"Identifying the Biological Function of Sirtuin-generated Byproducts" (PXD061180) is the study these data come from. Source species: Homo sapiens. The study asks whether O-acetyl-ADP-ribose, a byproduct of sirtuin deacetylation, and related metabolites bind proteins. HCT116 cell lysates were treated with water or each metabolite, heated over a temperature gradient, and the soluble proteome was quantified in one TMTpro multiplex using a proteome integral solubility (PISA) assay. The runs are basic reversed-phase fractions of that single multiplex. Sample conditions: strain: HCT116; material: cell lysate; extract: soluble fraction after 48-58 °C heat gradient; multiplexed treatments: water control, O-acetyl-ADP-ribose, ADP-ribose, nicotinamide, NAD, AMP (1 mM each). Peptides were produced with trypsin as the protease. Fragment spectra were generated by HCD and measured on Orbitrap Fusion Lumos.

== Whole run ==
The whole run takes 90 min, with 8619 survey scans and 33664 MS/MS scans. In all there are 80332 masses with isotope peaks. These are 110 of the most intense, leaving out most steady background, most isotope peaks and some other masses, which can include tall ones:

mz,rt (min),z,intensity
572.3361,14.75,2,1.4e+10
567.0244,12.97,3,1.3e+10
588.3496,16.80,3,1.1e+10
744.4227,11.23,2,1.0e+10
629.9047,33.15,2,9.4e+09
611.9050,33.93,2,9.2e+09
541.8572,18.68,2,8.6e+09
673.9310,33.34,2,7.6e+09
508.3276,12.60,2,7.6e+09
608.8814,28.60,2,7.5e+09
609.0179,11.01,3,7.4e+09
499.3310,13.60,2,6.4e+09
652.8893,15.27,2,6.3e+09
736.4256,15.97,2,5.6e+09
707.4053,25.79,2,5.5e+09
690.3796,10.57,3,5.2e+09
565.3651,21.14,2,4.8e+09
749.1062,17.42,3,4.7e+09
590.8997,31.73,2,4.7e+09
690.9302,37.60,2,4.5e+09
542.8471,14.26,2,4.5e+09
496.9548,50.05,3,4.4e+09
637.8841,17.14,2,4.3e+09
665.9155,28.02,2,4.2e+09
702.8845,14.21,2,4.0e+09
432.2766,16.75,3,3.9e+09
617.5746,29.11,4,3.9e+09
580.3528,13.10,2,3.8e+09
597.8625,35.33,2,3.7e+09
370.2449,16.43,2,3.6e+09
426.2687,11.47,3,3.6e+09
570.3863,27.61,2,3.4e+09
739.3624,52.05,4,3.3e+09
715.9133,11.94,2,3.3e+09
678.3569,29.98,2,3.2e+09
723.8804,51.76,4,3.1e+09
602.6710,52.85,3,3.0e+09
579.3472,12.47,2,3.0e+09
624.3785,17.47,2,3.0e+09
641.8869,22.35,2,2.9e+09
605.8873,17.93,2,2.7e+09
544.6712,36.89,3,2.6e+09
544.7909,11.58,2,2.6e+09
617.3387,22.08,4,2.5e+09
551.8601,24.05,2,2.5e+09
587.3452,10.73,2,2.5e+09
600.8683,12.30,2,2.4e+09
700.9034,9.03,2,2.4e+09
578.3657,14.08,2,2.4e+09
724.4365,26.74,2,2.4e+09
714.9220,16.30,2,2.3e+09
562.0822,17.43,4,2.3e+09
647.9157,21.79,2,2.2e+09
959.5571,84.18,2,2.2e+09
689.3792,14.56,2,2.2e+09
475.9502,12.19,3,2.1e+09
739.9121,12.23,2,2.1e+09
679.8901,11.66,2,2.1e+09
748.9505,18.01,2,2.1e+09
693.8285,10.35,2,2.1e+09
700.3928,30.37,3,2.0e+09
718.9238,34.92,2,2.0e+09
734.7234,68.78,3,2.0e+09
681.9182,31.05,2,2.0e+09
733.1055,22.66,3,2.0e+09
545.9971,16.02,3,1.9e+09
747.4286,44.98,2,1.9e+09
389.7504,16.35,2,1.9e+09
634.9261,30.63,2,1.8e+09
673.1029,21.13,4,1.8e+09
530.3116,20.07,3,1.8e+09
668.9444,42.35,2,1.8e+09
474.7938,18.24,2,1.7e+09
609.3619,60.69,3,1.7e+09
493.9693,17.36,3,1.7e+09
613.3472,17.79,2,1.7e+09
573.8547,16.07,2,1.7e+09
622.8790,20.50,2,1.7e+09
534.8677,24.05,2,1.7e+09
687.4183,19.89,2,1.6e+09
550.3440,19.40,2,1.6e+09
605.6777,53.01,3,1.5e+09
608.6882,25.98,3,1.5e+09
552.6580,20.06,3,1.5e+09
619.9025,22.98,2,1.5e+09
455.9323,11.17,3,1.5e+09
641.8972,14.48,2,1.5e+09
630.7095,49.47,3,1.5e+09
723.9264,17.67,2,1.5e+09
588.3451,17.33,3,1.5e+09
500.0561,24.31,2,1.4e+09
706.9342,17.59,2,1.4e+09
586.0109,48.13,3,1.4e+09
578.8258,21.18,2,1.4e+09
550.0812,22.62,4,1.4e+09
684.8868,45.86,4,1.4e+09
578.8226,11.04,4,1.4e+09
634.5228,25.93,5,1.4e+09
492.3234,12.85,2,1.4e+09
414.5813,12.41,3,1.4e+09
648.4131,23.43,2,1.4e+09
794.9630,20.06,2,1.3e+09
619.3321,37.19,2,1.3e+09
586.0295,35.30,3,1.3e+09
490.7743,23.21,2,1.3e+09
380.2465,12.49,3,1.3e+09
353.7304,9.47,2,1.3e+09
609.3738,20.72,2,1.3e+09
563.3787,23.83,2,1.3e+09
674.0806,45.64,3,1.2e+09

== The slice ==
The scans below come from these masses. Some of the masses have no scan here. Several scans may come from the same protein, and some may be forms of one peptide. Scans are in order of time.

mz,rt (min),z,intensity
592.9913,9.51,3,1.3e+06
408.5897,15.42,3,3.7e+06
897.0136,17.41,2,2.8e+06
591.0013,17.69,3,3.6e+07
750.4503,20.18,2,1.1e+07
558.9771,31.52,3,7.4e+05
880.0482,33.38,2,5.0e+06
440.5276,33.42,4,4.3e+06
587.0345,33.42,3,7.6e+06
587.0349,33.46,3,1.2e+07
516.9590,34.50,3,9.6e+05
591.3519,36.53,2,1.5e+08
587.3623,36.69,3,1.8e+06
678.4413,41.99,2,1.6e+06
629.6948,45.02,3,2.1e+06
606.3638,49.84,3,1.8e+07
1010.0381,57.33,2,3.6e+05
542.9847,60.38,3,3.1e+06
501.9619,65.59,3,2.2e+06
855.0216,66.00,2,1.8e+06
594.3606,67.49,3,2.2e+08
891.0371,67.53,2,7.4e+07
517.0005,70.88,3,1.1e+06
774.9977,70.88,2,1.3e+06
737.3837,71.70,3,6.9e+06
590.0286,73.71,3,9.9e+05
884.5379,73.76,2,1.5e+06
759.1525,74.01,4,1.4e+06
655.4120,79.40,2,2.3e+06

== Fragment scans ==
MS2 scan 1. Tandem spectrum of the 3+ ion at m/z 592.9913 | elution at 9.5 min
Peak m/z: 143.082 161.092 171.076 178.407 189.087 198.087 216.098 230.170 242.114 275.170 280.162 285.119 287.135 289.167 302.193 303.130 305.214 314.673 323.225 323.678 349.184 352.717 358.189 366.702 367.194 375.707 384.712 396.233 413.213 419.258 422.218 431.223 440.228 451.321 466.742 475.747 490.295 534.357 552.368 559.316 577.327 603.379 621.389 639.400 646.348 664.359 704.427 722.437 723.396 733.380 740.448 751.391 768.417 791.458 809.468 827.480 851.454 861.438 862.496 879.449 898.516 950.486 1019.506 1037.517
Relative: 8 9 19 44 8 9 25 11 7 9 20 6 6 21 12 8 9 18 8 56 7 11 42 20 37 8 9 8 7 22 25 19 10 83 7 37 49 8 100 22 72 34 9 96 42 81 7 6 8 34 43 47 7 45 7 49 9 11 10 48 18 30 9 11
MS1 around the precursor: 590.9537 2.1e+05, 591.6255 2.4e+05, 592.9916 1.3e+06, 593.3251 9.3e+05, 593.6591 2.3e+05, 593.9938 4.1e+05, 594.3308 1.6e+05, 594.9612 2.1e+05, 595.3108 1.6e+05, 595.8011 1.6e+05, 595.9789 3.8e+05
Interpretation: [TMTpro]-NASSSQASTSTK[TMTpro] (high, 99%)
Protein: Melanoma-associated antigen B2 (MAGEB2, O15479)
Assigned peaks:
  161.092 internal ST-CO
  171.076 internal ST-H2O
  189.087 internal ST
  198.087 internal SQ-H2O
  216.098 internal SQ
  285.119 internal SSQ-H2O
  287.135 internal SQA
  303.130 internal SSQ
  305.214 cleaved tag
  419.258 b1
  451.321 y1
  490.295 b2
  534.357 y2-H2O
  552.368 y2
  559.316 b3-H2O
  577.327 b3
  621.389 y3-H2O
  639.400 y3
  646.348 b4-H2O
  664.359 b4
  722.437 y4-H2O
  723.396 a5
  733.380 b5-H2O
  740.448 y4
  751.391 b5
  809.468 y5-H2O
  827.480 y5
  851.454 a6
  861.438 b6-H2O
  879.449 b6
  898.516 y6
  950.486 b7
  1019.506 b8-H2O
  1037.517 b8

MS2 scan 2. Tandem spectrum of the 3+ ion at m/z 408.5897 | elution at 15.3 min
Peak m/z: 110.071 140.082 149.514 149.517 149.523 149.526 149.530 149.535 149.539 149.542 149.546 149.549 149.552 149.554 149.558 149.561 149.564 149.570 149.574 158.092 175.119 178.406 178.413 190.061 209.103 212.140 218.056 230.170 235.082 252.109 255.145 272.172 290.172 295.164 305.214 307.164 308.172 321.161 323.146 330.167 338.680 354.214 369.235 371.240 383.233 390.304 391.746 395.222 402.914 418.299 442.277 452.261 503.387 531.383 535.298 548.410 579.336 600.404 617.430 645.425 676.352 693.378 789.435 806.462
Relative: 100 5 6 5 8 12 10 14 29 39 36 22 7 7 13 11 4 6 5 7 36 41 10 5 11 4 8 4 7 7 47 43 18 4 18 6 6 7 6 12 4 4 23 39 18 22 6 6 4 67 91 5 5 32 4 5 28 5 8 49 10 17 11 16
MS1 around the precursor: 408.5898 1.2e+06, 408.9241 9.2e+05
Interpretation: [TMTpro]-LLNHAVPR (high, 99%)
Protein: Nucleic acid dioxygenase ALKBH1 (ALKBH1, Q13686)
Assigned peaks:
  110.071 imm(H)
  158.092 y1-NH3
  175.119 y1
  209.103 internal HA
  252.109 internal NH
  255.145 y2-NH3
  272.172 y2
  290.172 y5++
  305.214 cleaved tag
  308.172 internal HAV
  323.146 internal NHA
  338.680 y6-NH3++
  354.214 y3-NH3
  371.240 y3
  383.233 b4-NH3++
  390.304 a1
  391.746 b4++
  395.222 y7-NH3++
  402.914 parent-NH3+++
  418.299 b1
  442.277 y4
  503.387 a2
  531.383 b2
  579.336 y5
  617.430 a3
  645.425 b3
  676.352 y6-NH3
  693.378 y6
  789.435 y7-NH3
  806.462 y7

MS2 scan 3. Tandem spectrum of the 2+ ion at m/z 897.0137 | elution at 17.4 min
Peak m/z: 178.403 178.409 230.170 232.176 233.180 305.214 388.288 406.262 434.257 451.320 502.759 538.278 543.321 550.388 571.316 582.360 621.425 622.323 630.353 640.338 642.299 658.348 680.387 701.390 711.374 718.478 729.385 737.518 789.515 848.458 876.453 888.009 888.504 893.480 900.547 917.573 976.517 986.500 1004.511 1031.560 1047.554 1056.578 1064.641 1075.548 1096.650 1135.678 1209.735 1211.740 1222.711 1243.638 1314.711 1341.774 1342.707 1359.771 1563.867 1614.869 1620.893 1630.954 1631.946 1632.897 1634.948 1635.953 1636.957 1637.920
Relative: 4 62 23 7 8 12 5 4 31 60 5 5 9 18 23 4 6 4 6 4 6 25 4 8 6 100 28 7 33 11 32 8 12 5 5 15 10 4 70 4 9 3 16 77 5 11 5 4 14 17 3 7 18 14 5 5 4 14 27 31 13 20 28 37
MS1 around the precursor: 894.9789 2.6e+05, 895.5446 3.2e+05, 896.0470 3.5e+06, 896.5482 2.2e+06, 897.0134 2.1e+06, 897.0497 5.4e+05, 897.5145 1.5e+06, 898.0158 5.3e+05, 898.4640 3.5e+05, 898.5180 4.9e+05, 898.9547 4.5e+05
Interpretation: [TMTpro]-EHSAFQAPAVK[TMTpro] (high, 99%)
Protein: Translocating chain-associated membrane protein 1 (TRAM1, Q15629)
Assigned peaks:
  305.214 cleaved tag
  406.262 a1
  434.257 b1
  451.320 y1
  502.759 b6++
  538.278 b7++
  543.321 a2
  550.388 y2
  571.316 b2
  621.425 y3
  622.323 b9++
  630.353 a3
  640.338 b3-H2O
  658.348 b3
  680.387 y10++
  701.390 a4
  711.374 b4-H2O
  718.478 y4
  729.385 b4
  789.515 y5
  848.458 a5
  876.453 b5
  888.009 parent-H2O++
  888.504 parent-NH3++
  900.547 y6-NH3
  917.573 y6
  976.517 a6
  986.500 b6-H2O
  1004.511 b6
  1047.554 a7
  1064.641 y7
  1075.548 b7
  1135.678 y8
  1222.711 y9
  1243.638 b9
  1314.711 a10
  1342.707 b10
  1359.771 y10

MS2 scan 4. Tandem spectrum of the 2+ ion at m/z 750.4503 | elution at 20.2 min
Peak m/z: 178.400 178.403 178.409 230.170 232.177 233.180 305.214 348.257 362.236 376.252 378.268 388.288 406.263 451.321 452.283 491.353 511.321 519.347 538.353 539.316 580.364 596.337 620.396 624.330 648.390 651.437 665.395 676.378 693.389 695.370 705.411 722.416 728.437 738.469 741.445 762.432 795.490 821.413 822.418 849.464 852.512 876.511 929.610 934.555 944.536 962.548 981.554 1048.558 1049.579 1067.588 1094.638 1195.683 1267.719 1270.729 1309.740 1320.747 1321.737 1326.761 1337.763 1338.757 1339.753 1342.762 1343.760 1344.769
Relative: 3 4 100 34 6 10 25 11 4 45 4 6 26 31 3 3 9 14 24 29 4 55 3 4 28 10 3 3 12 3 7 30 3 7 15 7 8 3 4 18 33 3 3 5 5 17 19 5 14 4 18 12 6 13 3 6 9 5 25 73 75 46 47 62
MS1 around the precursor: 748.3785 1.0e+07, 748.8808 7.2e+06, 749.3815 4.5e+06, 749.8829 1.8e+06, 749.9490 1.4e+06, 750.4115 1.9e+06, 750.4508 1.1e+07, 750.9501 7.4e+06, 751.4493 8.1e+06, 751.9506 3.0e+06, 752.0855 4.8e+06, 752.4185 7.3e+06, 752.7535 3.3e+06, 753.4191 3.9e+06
Interpretation: [TMTpro]-TLEGGSLSK[TMTpro] (high, 99%)
Protein: Echinoderm microtubule-associated protein-like 2 (EML2, O95834)
Assigned peaks:
  305.214 cleaved tag
  378.268 a1
  406.263 b1
  451.321 y1
  491.353 a2
  519.347 b2
  538.353 y2
  620.396 a3
  648.390 b3
  651.437 y3
  705.411 b4
  738.469 y4
  741.445 parent-H2O++
  762.432 b5
  795.490 y5
  849.464 b6
  852.512 y6
  934.555 a7
  944.536 b7-H2O
  962.548 b7
  981.554 y7
  1049.579 b8
  1094.638 y8

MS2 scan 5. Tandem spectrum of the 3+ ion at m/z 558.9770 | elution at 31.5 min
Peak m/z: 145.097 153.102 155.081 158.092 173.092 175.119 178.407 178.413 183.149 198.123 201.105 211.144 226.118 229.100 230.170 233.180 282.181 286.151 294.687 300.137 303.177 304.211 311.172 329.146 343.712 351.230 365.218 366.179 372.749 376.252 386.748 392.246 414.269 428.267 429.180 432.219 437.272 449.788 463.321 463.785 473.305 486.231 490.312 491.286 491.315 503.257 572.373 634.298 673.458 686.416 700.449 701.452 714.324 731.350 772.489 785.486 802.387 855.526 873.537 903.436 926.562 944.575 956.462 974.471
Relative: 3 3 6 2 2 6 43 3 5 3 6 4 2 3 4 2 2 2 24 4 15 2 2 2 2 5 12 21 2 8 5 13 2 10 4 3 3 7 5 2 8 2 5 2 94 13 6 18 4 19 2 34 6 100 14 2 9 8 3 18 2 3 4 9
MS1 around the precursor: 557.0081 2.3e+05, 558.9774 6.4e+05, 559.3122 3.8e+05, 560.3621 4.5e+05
Interpretation: [TMTpro]-SVPLATAPMAEQR (high, 99%)
Protein: Coatomer subunit gamma-1 (COPG1, Q9Y678)
Assigned peaks:
  145.097 internal AT-CO
  155.081 internal AT-H2O
  158.092 y1-NH3
  173.092 internal AT
  175.119 y1
  183.149 internal PL-CO
  201.105 internal PM-CO
  211.144 internal PL
  229.100 internal PM
  282.181 internal PLA
  286.151 y2-NH3
  300.137 internal APM
  303.177 y2
  329.146 internal AEQ
  366.179 y6++
  392.246 b1
  429.180 internal PMAE
  432.219 y3
  463.321 a2
  473.305 b2-H2O
  486.231 y4-NH3
  491.315 b2
  503.257 y4
  634.298 y5
  673.458 a4
  701.452 b4
  714.324 y6-NH3
  731.350 y6
  772.489 b5
  802.387 y7
  855.526 b6-H2O
  873.537 b6
  903.436 y8
  926.562 b7-H2O
  944.575 b7
  956.462 y9-H2O
  974.471 y9

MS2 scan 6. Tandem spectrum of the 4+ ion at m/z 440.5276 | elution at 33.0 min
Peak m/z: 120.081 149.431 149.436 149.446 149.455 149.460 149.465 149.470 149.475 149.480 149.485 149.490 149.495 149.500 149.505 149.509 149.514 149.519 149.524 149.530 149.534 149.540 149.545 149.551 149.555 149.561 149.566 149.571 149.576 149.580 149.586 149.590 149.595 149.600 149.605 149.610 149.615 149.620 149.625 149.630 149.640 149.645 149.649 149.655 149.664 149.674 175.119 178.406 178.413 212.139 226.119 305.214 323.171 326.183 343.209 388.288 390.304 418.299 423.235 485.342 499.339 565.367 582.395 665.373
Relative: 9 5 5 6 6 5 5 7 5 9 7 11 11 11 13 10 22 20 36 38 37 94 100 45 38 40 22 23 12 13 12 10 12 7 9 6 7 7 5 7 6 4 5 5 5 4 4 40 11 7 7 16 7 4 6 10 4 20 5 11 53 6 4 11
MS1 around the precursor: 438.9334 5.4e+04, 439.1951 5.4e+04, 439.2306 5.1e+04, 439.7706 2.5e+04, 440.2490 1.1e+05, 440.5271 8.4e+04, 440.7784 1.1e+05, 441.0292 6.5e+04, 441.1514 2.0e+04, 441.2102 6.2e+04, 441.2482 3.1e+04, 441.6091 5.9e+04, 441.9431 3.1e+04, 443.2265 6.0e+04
Interpretation: [TMTpro]-LFK[TMTpro]PPQPPAR (fairly high, 90%)
Protein: Eukaryotic translation initiation factor 3 subunit H (EIF3H, O15372)
Assigned peaks:
  120.081 imm(F)
  175.119 y1
  305.214 cleaved tag
  326.183 y3-NH3
  343.209 y3
  390.304 a1
  418.299 b1
  423.235 y4-NH3
  499.339 b3++
  565.367 b2
  665.373 y6

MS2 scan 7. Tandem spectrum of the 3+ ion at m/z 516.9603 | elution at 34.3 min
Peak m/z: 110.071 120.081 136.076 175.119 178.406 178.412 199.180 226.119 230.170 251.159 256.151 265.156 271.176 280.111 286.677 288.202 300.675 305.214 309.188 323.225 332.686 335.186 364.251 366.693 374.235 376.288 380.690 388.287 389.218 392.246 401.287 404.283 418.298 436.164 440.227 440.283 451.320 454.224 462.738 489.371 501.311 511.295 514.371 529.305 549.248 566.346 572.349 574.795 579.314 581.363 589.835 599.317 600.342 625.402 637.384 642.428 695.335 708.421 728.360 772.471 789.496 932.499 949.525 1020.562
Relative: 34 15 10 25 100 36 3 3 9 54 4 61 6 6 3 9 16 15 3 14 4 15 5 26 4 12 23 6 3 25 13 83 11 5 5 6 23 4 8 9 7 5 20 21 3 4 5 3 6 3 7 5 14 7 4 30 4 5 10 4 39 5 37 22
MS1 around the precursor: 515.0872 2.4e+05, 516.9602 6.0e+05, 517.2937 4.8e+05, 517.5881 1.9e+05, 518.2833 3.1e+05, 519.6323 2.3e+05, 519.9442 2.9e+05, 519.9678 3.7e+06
Interpretation: [TMTpro]-SHAC[Carbamidomethyl]FQIILR (high, 99%)
Protein: Kinesin-like protein KIF2C (KIF2C, Q99661)
Assigned peaks:
  110.071 imm(H)
  120.081 imm(F)
  175.119 y1
  256.151 b2-H2O++
  265.156 b2++
  271.176 y2-NH3
  288.202 y2
  300.675 b3++
  305.214 cleaved tag
  364.251 a1
  380.690 b4++
  389.218 internal FQI
  392.246 b1
  401.287 y3
  436.164 internal C[Carbamidomethyl]FQ
  454.224 b5++
  501.311 a2
  511.295 b2-H2O
  514.371 y4
  529.305 b2
  549.248 internal C[Carbamidomethyl]FQI
  572.349 a3
  574.795 b7++
  579.314 y9++
  600.342 b3
  625.402 y5-NH3
  642.428 y5
  772.471 y6-NH3
  789.496 y6
  932.499 y7-NH3
  949.525 y7
  1020.562 y8

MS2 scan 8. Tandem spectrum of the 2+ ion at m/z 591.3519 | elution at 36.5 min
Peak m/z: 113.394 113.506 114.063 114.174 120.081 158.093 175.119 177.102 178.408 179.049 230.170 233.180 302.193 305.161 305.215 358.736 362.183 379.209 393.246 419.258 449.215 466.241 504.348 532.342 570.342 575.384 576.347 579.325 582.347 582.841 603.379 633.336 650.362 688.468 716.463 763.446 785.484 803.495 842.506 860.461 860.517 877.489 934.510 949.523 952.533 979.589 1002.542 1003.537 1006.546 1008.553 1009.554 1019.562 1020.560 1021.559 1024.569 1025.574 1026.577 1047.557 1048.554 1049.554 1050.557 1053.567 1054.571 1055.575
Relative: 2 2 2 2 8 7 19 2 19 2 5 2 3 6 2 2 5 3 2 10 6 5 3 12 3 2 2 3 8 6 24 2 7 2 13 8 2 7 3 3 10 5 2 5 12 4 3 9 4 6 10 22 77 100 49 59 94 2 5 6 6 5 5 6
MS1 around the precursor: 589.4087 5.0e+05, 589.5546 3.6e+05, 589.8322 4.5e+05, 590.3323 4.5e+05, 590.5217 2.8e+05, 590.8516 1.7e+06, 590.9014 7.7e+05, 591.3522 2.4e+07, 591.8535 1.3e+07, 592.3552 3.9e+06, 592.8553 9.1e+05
Interpretation: [TMTpro]-NLALSGFR (high, 99%)
Protein: NEDD8-activating enzyme E1 catalytic subunit (UBA3, Q8TBC4)
Assigned peaks:
  120.081 imm(F)
  158.093 y1-NH3
  175.119 y1
  305.161 y2-NH3
  305.215 cleaved tag
  362.183 y3-NH3
  379.209 y3
  419.258 b1
  449.215 y4-NH3
  466.241 y4
  504.348 a2
  532.342 b2
  575.384 a3
  579.325 y5
  582.347 parent-H2O++
  582.841 parent-NH3++
  603.379 b3
  633.336 y6-NH3
  650.362 y6
  688.468 a4
  716.463 b4
  763.446 y7
  785.484 b5-H2O
  803.495 b5
  842.506 b6-H2O
  860.517 b6

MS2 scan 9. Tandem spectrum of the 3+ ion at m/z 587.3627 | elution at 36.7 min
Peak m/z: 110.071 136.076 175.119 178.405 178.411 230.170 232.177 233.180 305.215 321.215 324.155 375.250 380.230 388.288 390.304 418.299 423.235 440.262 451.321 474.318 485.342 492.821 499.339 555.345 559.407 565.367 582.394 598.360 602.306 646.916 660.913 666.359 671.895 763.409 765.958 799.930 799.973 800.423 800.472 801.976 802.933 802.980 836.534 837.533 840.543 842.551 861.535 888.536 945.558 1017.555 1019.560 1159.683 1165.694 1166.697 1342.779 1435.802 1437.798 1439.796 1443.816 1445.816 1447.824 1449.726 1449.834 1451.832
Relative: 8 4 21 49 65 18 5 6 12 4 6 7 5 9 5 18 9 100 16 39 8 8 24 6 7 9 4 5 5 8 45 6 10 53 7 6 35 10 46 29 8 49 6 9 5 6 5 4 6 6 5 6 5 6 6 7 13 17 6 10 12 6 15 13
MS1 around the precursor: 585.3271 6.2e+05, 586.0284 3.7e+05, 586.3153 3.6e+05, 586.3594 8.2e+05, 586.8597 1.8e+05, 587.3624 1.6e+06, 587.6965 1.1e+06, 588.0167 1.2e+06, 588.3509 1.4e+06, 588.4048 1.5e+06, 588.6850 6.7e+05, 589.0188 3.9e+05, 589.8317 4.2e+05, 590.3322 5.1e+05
Relative to scan 6, this peptide measures about 0.98 Da heavier. Recurring here: that scan's b1, b2, b3++ and y1. Moved by the same mass: scan 6's y6 to 666.359.
Interpretation: [TMTpro]-LFK[TMTpro]PPQ[Deamidated]PPAR (high, 98%)
Protein: Eukaryotic translation initiation factor 3 subunit H (EIF3H, O15372)
Assigned peaks:
  175.119 y1
  305.215 cleaved tag
  324.155 internal PPQ[Deamidated]
  390.304 a1
  418.299 b1
  423.235 y4-NH3
  440.262 y4
  499.339 b3++
  565.367 b2
  598.360 y8++
  660.913 b6++
  666.359 y6
  671.895 y9++
  763.409 y7
  1342.779 y9

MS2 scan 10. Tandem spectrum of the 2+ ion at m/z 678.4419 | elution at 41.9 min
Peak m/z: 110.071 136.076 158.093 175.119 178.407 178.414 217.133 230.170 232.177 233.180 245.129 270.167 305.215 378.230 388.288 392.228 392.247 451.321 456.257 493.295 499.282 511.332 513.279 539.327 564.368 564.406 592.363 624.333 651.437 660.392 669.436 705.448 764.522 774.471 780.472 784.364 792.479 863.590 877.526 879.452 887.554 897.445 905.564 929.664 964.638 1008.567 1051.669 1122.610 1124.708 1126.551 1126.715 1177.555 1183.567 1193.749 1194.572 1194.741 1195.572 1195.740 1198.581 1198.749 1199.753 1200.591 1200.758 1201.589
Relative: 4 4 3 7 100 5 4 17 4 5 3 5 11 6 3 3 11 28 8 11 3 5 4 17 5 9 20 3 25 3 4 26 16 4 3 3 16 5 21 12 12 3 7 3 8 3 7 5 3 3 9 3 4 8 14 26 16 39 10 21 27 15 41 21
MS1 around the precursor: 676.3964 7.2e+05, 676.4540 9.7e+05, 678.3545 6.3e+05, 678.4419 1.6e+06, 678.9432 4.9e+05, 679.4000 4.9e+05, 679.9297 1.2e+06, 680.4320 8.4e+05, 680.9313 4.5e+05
Interpretation: [TMTpro]-STVISLK[TMTpro] (fairly high, 85%); or [TMTpro]-STVLSLK[TMTpro] (very low, 10%)
The sequence fits with Ile and with Leu.
Protein: A-kinase anchor protein 13 (AKAP13, Q12802) (or a close relative)
Assigned peaks, taking the likeliest candidate:
  305.215 cleaved tag
  392.247 b1
  451.321 y1
  493.295 b2
  564.368 a3
  564.406 y2
  592.363 b3
  651.437 y3
  669.436 parent-H2O++
  705.448 b4
  764.522 y4
  774.471 b5-H2O
  792.479 b5
  863.590 y5
  887.554 b6-H2O
  905.564 b6
  964.638 y6

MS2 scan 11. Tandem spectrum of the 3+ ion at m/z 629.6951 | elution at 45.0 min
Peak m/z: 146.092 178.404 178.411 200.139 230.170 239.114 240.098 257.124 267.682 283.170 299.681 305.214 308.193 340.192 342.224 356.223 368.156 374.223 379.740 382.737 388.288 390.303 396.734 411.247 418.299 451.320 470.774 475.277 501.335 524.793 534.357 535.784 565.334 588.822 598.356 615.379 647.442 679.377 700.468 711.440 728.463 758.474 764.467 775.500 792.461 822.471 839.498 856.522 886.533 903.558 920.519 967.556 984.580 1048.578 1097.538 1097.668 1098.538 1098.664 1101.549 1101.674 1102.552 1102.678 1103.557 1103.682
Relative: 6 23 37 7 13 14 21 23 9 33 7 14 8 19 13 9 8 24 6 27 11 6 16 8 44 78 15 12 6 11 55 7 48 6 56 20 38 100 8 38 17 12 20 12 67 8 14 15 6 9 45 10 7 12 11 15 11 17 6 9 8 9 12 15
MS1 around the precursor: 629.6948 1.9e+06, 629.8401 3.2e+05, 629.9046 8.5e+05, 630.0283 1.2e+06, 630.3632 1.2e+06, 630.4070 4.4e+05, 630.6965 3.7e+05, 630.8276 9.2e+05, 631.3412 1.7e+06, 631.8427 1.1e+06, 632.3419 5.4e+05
Interpretation: [TMTpro]-LM[Oxidation]NIQQQLM[Oxidation]K[TMTpro] (high, 99%)
Protein: A-kinase anchor protein 13 (AKAP13, Q12802)
Assigned peaks:
  257.124 internal QQ
  267.682 y2-CH4SO++
  299.681 y2++
  305.214 cleaved tag
  356.223 y3++
  390.303 a1
  418.299 b1
  451.320 y1
  501.335 b2-CH4SO
  534.357 y2-CH4SO
  565.334 b2
  598.356 y2
  615.379 b3-CH4SO
  647.442 y3-CH4SO
  679.377 b3
  711.440 y3
  728.463 b4-CH4SO
  764.467 a4
  775.500 y4-CH4SO
  792.461 b4
  822.471 y4-NH3
  839.498 y4
  856.522 b5-CH4SO
  903.558 y5-CH4SO
  920.519 b5
  967.556 y5
  984.580 b6-CH4SO
  1048.578 b6

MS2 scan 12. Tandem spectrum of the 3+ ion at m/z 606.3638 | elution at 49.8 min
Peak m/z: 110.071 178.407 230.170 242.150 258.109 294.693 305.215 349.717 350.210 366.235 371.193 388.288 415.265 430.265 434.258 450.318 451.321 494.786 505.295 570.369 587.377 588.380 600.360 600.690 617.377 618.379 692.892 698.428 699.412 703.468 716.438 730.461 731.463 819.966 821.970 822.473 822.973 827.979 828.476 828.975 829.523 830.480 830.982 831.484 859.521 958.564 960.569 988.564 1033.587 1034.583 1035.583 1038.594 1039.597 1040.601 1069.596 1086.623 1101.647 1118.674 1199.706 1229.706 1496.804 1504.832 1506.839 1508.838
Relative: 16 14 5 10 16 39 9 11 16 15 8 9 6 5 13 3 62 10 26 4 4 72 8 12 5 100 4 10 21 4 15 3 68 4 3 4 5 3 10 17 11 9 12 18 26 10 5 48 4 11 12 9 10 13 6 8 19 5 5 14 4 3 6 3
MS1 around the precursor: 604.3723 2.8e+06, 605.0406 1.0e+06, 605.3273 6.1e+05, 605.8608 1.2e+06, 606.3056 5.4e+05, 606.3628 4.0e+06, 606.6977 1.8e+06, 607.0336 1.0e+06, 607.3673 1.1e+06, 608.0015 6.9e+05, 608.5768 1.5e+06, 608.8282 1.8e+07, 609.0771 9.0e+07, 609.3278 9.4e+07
Interpretation: [TMTpro]-EALIQELQHK[TMTpro] (high, 99%)
Protein: Kinesin-like protein KIF15 (KIF15, Q9NS87)
Assigned peaks:
  110.071 imm(H)
  242.150 internal IQ
  258.109 internal QE
  294.693 y2++
  305.215 cleaved tag
  350.210 y3-NH3++
  371.193 internal IQE
  415.265 y4++
  434.258 b1
  451.321 y1
  505.295 b2
  570.369 y2-H2O
  588.380 y2
  600.360 y7++
  600.690 parent-NH3+++
  618.379 b3
  698.428 y3-H2O
  699.412 y3-NH3
  703.468 a4
  716.438 y3
  731.463 b4
  829.523 y4
  859.521 b5
  958.564 y5
  960.569 a6
  988.564 b6
  1069.596 y6-NH3
  1086.623 y6
  1101.647 b7
  1199.706 y7
  1229.706 b8

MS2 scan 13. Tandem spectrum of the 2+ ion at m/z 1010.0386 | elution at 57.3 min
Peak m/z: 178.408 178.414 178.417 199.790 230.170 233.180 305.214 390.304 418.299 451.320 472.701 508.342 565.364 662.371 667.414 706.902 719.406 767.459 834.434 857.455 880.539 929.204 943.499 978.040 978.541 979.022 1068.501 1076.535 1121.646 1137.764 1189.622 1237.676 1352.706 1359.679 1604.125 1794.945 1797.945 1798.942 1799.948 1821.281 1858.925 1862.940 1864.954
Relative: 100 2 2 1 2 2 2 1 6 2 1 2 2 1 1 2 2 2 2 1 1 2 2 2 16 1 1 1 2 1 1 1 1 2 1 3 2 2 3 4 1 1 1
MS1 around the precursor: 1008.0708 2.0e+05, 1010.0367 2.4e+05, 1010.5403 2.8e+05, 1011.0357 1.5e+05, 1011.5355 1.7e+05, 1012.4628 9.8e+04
Interpretation: [TMTpro]-LWDDSM[Oxidation]ALTTGGK[TMTpro] (fairly high, 90%)
Protein: Echinoderm microtubule-associated protein-like 2 (EML2, O95834)
Assigned peaks:
  305.214 cleaved tag
  390.304 a1
  418.299 b1
  451.320 y1
  508.342 y2
  565.364 y3
  719.406 b3
  767.459 y5
  834.434 b4
  880.539 y6
  978.040 parent-CH4SO++
  1068.501 b6
  1121.646 y9-CH4SO

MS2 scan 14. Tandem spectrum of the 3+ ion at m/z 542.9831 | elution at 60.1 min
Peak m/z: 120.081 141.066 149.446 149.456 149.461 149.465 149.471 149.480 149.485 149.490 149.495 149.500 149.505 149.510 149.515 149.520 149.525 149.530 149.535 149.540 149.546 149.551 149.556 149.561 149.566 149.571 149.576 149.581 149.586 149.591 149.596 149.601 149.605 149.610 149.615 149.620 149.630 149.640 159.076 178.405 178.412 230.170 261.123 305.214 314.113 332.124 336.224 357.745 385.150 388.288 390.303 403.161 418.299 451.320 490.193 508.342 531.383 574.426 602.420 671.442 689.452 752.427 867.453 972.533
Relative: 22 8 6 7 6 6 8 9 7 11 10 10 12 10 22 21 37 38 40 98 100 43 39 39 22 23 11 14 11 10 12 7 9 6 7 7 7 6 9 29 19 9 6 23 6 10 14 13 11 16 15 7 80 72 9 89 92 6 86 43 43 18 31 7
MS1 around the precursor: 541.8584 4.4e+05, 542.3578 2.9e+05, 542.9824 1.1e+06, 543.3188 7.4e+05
Interpretation: [TMTpro]-LLASADD[Dehydrated]FGK[TMTpro] (medium, 80%); or [TMTpro]-LLASAD[Dehydrated]DFGK[TMTpro] (very low, 5%)
Positional isomers that this scan does not fully resolve.
Protein: Echinoderm microtubule-associated protein-like 2 (EML2, O95834)
Assigned peaks, taking the likeliest candidate:
  120.081 imm(F)
  305.214 cleaved tag
  390.303 a1
  418.299 b1
  451.320 y1
  508.342 y2
  531.383 b2
  574.426 a3
  602.420 b3
  671.442 b4-H2O
  689.452 b4
  752.427 y4
  867.453 y5
  972.533 b7

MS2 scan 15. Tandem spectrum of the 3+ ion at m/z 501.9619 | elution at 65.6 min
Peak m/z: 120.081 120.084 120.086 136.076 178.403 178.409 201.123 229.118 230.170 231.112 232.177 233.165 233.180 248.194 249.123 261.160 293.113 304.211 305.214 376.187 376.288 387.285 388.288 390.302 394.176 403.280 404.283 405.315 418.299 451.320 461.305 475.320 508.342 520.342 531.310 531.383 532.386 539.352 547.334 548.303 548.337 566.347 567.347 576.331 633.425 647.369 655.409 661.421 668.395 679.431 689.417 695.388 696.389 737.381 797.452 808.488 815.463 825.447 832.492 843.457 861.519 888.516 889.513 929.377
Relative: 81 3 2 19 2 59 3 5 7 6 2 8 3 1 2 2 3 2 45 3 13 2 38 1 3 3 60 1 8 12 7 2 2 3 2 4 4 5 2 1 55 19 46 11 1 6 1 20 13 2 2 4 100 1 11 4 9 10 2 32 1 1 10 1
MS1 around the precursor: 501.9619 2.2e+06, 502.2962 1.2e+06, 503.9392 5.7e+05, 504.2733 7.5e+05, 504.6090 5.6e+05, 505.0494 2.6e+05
Interpretation: [TMTpro]-VYEFLD[Dehydrated]K[TMTpro] (fairly high, 90%)
Protein: 26S proteasome non-ATPase regulatory subunit 3 (PSMD3, O43242)
Assigned peaks:
  120.081 imm(F)
  136.076 imm(Y)
  233.165 internal FL-CO
  261.160 internal FL
  293.113 internal YE
  305.214 cleaved tag
  376.288 a1
  404.283 b1
  451.320 y1
  531.310 y2-NH3
  539.352 a2
  548.337 y2
  567.347 b2
  661.421 y3
  668.395 a3
  696.389 b3
  808.488 y4
  815.463 a4
  825.447 b4-H2O
  843.457 b4

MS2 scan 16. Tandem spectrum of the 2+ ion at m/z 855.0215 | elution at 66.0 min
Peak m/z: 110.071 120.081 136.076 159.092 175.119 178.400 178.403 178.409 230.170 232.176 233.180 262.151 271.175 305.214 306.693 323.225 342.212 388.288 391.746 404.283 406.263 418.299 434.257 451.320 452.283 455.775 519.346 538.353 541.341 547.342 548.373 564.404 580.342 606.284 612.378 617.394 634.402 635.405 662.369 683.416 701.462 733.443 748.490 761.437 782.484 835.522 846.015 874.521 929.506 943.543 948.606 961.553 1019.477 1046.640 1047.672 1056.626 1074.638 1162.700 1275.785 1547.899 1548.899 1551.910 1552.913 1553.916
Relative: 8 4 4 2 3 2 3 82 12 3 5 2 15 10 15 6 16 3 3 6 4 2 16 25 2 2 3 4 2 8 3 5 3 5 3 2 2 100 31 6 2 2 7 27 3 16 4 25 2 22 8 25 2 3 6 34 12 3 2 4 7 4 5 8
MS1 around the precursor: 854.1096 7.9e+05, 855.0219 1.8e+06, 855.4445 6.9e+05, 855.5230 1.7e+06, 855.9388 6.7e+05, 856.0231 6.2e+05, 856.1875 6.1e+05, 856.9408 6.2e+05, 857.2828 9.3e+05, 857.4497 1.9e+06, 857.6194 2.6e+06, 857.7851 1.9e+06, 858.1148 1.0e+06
Interpretation: [TMTpro]-EIDVISIPSK[TMTpro] (high, 99%)
Protein: Kinesin-like protein KIF2C (KIF2C, Q99661)
Assigned peaks:
  305.214 cleaved tag
  406.263 a1
  434.257 b1
  451.320 y1
  519.346 a2
  538.353 y2
  547.342 b2
  617.394 y3-H2O
  635.405 y3
  662.369 b3
  733.443 a4
  748.490 y4
  761.437 b4
  835.522 y5
  846.015 parent-H2O++
  874.521 b5
  943.543 b6-H2O
  948.606 y6
  961.553 b6
  1046.640 a7
  1047.672 y7
  1056.626 b7-H2O
  1074.638 b7
  1162.700 y8
  1275.785 y9

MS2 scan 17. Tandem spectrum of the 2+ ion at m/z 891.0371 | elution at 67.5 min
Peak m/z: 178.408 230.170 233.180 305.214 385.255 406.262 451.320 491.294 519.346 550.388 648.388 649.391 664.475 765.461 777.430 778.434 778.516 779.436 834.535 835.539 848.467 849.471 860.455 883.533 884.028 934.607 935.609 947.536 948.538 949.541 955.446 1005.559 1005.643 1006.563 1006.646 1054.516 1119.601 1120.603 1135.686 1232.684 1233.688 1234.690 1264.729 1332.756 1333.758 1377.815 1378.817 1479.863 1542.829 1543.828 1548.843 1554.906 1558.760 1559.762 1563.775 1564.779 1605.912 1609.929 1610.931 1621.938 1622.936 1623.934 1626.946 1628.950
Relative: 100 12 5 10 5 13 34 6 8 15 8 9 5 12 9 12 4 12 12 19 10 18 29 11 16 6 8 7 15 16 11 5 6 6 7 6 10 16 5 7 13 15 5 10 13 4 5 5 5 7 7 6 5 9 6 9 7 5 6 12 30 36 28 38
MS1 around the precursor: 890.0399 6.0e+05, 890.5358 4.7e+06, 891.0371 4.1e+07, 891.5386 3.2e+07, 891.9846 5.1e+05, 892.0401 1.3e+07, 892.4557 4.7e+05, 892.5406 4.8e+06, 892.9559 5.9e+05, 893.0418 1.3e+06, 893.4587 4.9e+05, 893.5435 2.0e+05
Interpretation: [TMTpro]-TLEEAVGNIVK[TMTpro] (fairly high, 90%)
Protein: Coatomer subunit gamma-1 (COPG1, Q9Y678)
Assigned peaks:
  305.214 cleaved tag
  406.262 b1
  451.320 y1
  519.346 b2
  550.388 y2
  648.388 b3
  777.430 b4
  834.535 y5
  848.467 b5
  947.536 b6

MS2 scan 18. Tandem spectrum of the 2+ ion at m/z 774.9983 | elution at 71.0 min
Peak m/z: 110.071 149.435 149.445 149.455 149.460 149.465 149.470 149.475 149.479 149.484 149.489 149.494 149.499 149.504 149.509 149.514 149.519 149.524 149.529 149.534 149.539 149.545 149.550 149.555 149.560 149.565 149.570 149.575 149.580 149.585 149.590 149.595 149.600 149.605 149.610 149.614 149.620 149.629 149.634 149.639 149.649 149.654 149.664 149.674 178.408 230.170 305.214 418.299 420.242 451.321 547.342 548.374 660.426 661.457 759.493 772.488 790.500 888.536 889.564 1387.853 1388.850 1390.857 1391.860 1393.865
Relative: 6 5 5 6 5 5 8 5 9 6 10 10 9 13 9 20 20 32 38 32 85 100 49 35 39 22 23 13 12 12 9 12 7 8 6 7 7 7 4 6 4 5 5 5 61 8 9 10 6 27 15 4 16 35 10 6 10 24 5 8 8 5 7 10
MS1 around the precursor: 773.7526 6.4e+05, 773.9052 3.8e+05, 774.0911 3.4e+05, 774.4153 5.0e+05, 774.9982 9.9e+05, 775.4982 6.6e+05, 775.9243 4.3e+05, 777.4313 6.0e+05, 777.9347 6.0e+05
Interpretation: [TMTpro]-LELVEPIK[TMTpro] (high, 99%)
Protein: Prosaposin (PSAP, P07602)
Assigned peaks:
  305.214 cleaved tag
  418.299 b1
  451.321 y1
  547.342 b2
  660.426 b3
  661.457 y3
  759.493 b4
  772.488 y4-H2O
  790.500 y4
  888.536 b5
  889.564 y5

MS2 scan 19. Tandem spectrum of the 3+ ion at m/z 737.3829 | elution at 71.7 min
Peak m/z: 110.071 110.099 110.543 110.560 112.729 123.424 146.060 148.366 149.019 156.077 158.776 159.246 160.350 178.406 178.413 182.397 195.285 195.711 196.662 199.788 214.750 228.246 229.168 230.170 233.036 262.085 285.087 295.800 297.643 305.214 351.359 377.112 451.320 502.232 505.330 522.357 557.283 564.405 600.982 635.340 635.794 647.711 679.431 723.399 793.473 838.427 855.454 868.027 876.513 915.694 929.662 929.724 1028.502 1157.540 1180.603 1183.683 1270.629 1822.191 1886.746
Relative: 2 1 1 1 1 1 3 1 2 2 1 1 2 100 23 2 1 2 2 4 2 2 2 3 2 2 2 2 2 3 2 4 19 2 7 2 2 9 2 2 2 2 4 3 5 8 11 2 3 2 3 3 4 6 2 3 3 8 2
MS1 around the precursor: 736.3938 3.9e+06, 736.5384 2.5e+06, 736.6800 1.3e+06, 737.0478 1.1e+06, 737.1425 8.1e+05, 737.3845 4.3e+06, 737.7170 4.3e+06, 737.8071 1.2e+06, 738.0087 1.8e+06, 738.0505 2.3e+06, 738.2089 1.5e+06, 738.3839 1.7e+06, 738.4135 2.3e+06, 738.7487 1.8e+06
Interpretation: unidentified

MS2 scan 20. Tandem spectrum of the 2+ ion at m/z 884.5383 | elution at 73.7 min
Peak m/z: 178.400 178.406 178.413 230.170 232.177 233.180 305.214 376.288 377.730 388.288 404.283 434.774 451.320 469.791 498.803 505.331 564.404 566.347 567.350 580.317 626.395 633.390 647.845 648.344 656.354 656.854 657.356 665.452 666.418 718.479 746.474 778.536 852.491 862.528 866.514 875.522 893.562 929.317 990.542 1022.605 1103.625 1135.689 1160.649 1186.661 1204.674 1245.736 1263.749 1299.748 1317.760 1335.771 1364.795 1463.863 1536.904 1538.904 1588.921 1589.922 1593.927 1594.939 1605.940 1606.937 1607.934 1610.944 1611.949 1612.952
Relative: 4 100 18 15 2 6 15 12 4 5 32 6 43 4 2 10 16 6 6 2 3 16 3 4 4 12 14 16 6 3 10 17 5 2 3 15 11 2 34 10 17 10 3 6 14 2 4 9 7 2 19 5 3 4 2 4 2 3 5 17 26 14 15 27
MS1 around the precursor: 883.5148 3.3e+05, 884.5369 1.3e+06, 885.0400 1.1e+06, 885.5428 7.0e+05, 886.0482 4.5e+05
Interpretation: [TMTpro]-VTQLEDLTLK[TMTpro] (high, 99%)
Protein: Kinesin-like protein KIF15 (KIF15, Q9NS87)
Assigned peaks:
  305.214 cleaved tag
  376.288 a1
  404.283 b1
  451.320 y1
  505.331 b2
  564.404 y2
  633.390 b3
  665.452 y3
  718.479 a4
  746.474 b4
  778.536 y4
  875.522 b5
  893.562 y5
  990.542 b6
  1022.605 y6
  1103.625 b7
  1135.689 y7
  1186.661 b8-H2O
  1204.674 b8
  1245.736 y8-H2O
  1263.749 y8
  1299.748 b9-H2O
  1317.760 b9
  1364.795 y9

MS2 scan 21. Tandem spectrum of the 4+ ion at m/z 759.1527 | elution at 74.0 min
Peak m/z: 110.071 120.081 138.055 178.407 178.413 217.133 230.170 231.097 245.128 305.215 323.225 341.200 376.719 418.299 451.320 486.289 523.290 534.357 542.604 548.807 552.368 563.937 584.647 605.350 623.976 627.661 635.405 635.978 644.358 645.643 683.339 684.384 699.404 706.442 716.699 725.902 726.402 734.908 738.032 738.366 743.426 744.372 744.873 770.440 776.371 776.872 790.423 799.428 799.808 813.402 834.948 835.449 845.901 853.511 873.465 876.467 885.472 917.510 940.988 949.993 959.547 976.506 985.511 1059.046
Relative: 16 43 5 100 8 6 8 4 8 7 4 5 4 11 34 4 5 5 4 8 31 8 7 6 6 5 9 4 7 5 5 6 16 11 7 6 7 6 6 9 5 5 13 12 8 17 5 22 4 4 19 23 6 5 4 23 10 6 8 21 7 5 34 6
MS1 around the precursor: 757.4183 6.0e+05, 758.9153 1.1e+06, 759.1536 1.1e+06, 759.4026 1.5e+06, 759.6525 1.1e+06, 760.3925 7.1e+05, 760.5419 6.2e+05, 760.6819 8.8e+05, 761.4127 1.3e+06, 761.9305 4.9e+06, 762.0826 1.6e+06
Interpretation: [TMTpro]-LINQGEHLGTTEATEAFFAM[Oxidation]TK[TMTpro] (high, 99%)
Protein: Coatomer subunit gamma-1 (COPG1, Q9Y678)
Assigned peaks:
  110.071 imm(H)
  120.081 imm(F)
  231.097 internal TE
  305.215 cleaved tag
  341.200 y3-H2O++
  376.719 y4-H2O++
  418.299 b1
  451.320 y1
  534.357 y2-H2O
  548.807 b7++
  552.368 y2
  605.350 b8++
  635.405 y3-CH4SO
  684.384 b10++
  699.404 y3
  706.442 y4-CH4SO
  725.902 b11-H2O++
  726.402 b11-H2O++ 13C
  734.908 b11++
  770.440 y4
  790.423 b12-H2O++
  799.428 b12++
  834.948 b13++
  835.449 b13++ 13C
  853.511 y5-CH4SO
  876.467 b14-H2O++
  885.472 b14++
  917.510 y5
  940.988 b15-H2O++
  949.993 b15++
  959.547 b6
  976.506 b16-H2O++
  985.511 b16++
  1059.046 b17++

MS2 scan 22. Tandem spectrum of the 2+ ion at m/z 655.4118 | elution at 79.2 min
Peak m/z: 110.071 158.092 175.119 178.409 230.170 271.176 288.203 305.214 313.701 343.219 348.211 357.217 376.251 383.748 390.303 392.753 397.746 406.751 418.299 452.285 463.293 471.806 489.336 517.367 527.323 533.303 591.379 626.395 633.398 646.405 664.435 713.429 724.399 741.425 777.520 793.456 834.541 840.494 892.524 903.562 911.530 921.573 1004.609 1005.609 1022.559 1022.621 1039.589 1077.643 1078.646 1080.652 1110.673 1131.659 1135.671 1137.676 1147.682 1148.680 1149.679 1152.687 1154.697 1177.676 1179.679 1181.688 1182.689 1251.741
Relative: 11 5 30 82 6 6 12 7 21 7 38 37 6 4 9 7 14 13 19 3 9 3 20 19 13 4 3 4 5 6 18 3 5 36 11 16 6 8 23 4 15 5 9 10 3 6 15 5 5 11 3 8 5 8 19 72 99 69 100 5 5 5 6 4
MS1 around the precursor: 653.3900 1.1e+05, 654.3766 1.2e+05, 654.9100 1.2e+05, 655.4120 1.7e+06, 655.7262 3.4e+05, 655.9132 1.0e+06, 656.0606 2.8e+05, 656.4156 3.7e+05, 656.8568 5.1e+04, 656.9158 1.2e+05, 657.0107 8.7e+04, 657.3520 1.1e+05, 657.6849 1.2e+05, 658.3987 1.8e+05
Interpretation: [TMTpro]-LVFLGSTLR (high, 99%)
Protein: A-kinase anchor protein 13 (AKAP13, Q12802)
Assigned peaks:
  158.092 y1-NH3
  175.119 y1
  271.176 y2-NH3
  288.203 y2
  305.214 cleaved tag
  390.303 a1
  418.299 b1
  517.367 b2
  533.303 y5
  646.405 parent-H2O++
  664.435 b3
  777.520 b4
  793.456 y7
  834.541 b5
  892.524 y8
  903.562 b6-H2O
  921.573 b6
  1004.609 b7-H2O
  1005.609 b7-H2O 13C
  1022.621 b7

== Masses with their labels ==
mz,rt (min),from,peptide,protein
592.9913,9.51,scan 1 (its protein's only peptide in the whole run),[TMTpro]-NASSSQASTSTK[TMTpro],MAGEB2 (rests on one peptide)
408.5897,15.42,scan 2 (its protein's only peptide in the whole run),[TMTpro]-LLNHAVPR,ALKBH1 (rests on one peptide)
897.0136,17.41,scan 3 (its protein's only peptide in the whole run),[TMTpro]-EHSAFQAPAVK[TMTpro],TRAM1 (rests on one peptide)
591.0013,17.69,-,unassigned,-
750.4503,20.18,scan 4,[TMTpro]-TLEGGSLSK[TMTpro],EML2
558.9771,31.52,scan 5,[TMTpro]-SVPLATAPMAEQR,COPG1
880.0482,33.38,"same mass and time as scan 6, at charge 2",[TMTpro]-LFK[TMTpro]PPQPPAR,EIF3H
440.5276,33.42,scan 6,[TMTpro]-LFK[TMTpro]PPQPPAR,EIF3H
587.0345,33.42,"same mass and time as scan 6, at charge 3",[TMTpro]-LFK[TMTpro]PPQPPAR,EIF3H
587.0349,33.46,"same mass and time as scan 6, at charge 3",[TMTpro]-LFK[TMTpro]PPQPPAR,EIF3H
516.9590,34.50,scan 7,[TMTpro]-SHAC[Carbamidomethyl]FQIILR,KIF2C
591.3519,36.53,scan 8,[TMTpro]-NLALSGFR,UBA3
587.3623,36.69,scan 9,[TMTpro]-LFK[TMTpro]PPQ[Deamidated]PPAR,EIF3H
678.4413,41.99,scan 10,[TMTpro]-STVISLK[TMTpro],AKAP13 (or a close relative)
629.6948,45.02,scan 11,[TMTpro]-LM[Oxidation]NIQQQLM[Oxidation]K[TMTpro],AKAP13
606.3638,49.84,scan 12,[TMTpro]-EALIQELQHK[TMTpro],KIF15
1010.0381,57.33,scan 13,[TMTpro]-LWDDSM[Oxidation]ALTTGGK[TMTpro],EML2
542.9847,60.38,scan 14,[TMTpro]-LLASADD[Dehydrated]FGK[TMTpro] (site uncertain),EML2
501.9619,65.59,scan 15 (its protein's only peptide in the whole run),[TMTpro]-VYEFLD[Dehydrated]K[TMTpro],PSMD3 (rests on one peptide)
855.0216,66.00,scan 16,[TMTpro]-EIDVISIPSK[TMTpro],KIF2C
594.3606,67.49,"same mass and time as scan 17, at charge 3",[TMTpro]-TLEEAVGNIVK[TMTpro],COPG1
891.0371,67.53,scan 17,[TMTpro]-TLEEAVGNIVK[TMTpro],COPG1
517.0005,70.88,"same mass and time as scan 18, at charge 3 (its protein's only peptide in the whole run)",[TMTpro]-LELVEPIK[TMTpro],PSAP (rests on one peptide)
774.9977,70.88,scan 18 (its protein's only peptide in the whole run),[TMTpro]-LELVEPIK[TMTpro],PSAP (rests on one peptide)
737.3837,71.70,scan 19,unassigned,-
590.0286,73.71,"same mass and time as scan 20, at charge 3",[TMTpro]-VTQLEDLTLK[TMTpro],KIF15
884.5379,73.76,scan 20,[TMTpro]-VTQLEDLTLK[TMTpro],KIF15
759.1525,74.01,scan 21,[TMTpro]-LINQGEHLGTTEATEAFFAM[Oxidation]TK[TMTpro],COPG1
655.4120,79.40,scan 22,[TMTpro]-LVFLGSTLR,AKAP13

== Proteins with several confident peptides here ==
- Scans 4, 13 and 14: 3 peptides of Echinoderm microtubule-associated protein-like 2 (EML2, O95834). These scans cover residues 233-241, 587-596 and 627-639 of its 649 residues.
- Scans 5, 17 and 21: 3 peptides of Coatomer subunit gamma-1 (COPG1, Q9Y678). These scans cover residues 54-75, 578-590 and 796-806 of its 874 residues.
- Scans 7 and 16: 2 peptides of Kinesin-like protein KIF2C (KIF2C, Q99661). These scans cover residues 277-286 and 470-479 of its 725 residues.
- Scans 10, 11 and 22: 3 peptides of A-kinase anchor protein 13 (AKAP13, Q12802). These scans cover residues 34-42, 279-288 and 2278-2284 of its 2813 residues. 1 of the peptides could also come from a close relative.
- Scans 12 and 20: 2 peptides of Kinesin-like protein KIF15 (KIF15, Q9NS87). These scans cover residues 439-448 and 1097-1106 of its 1388 residues.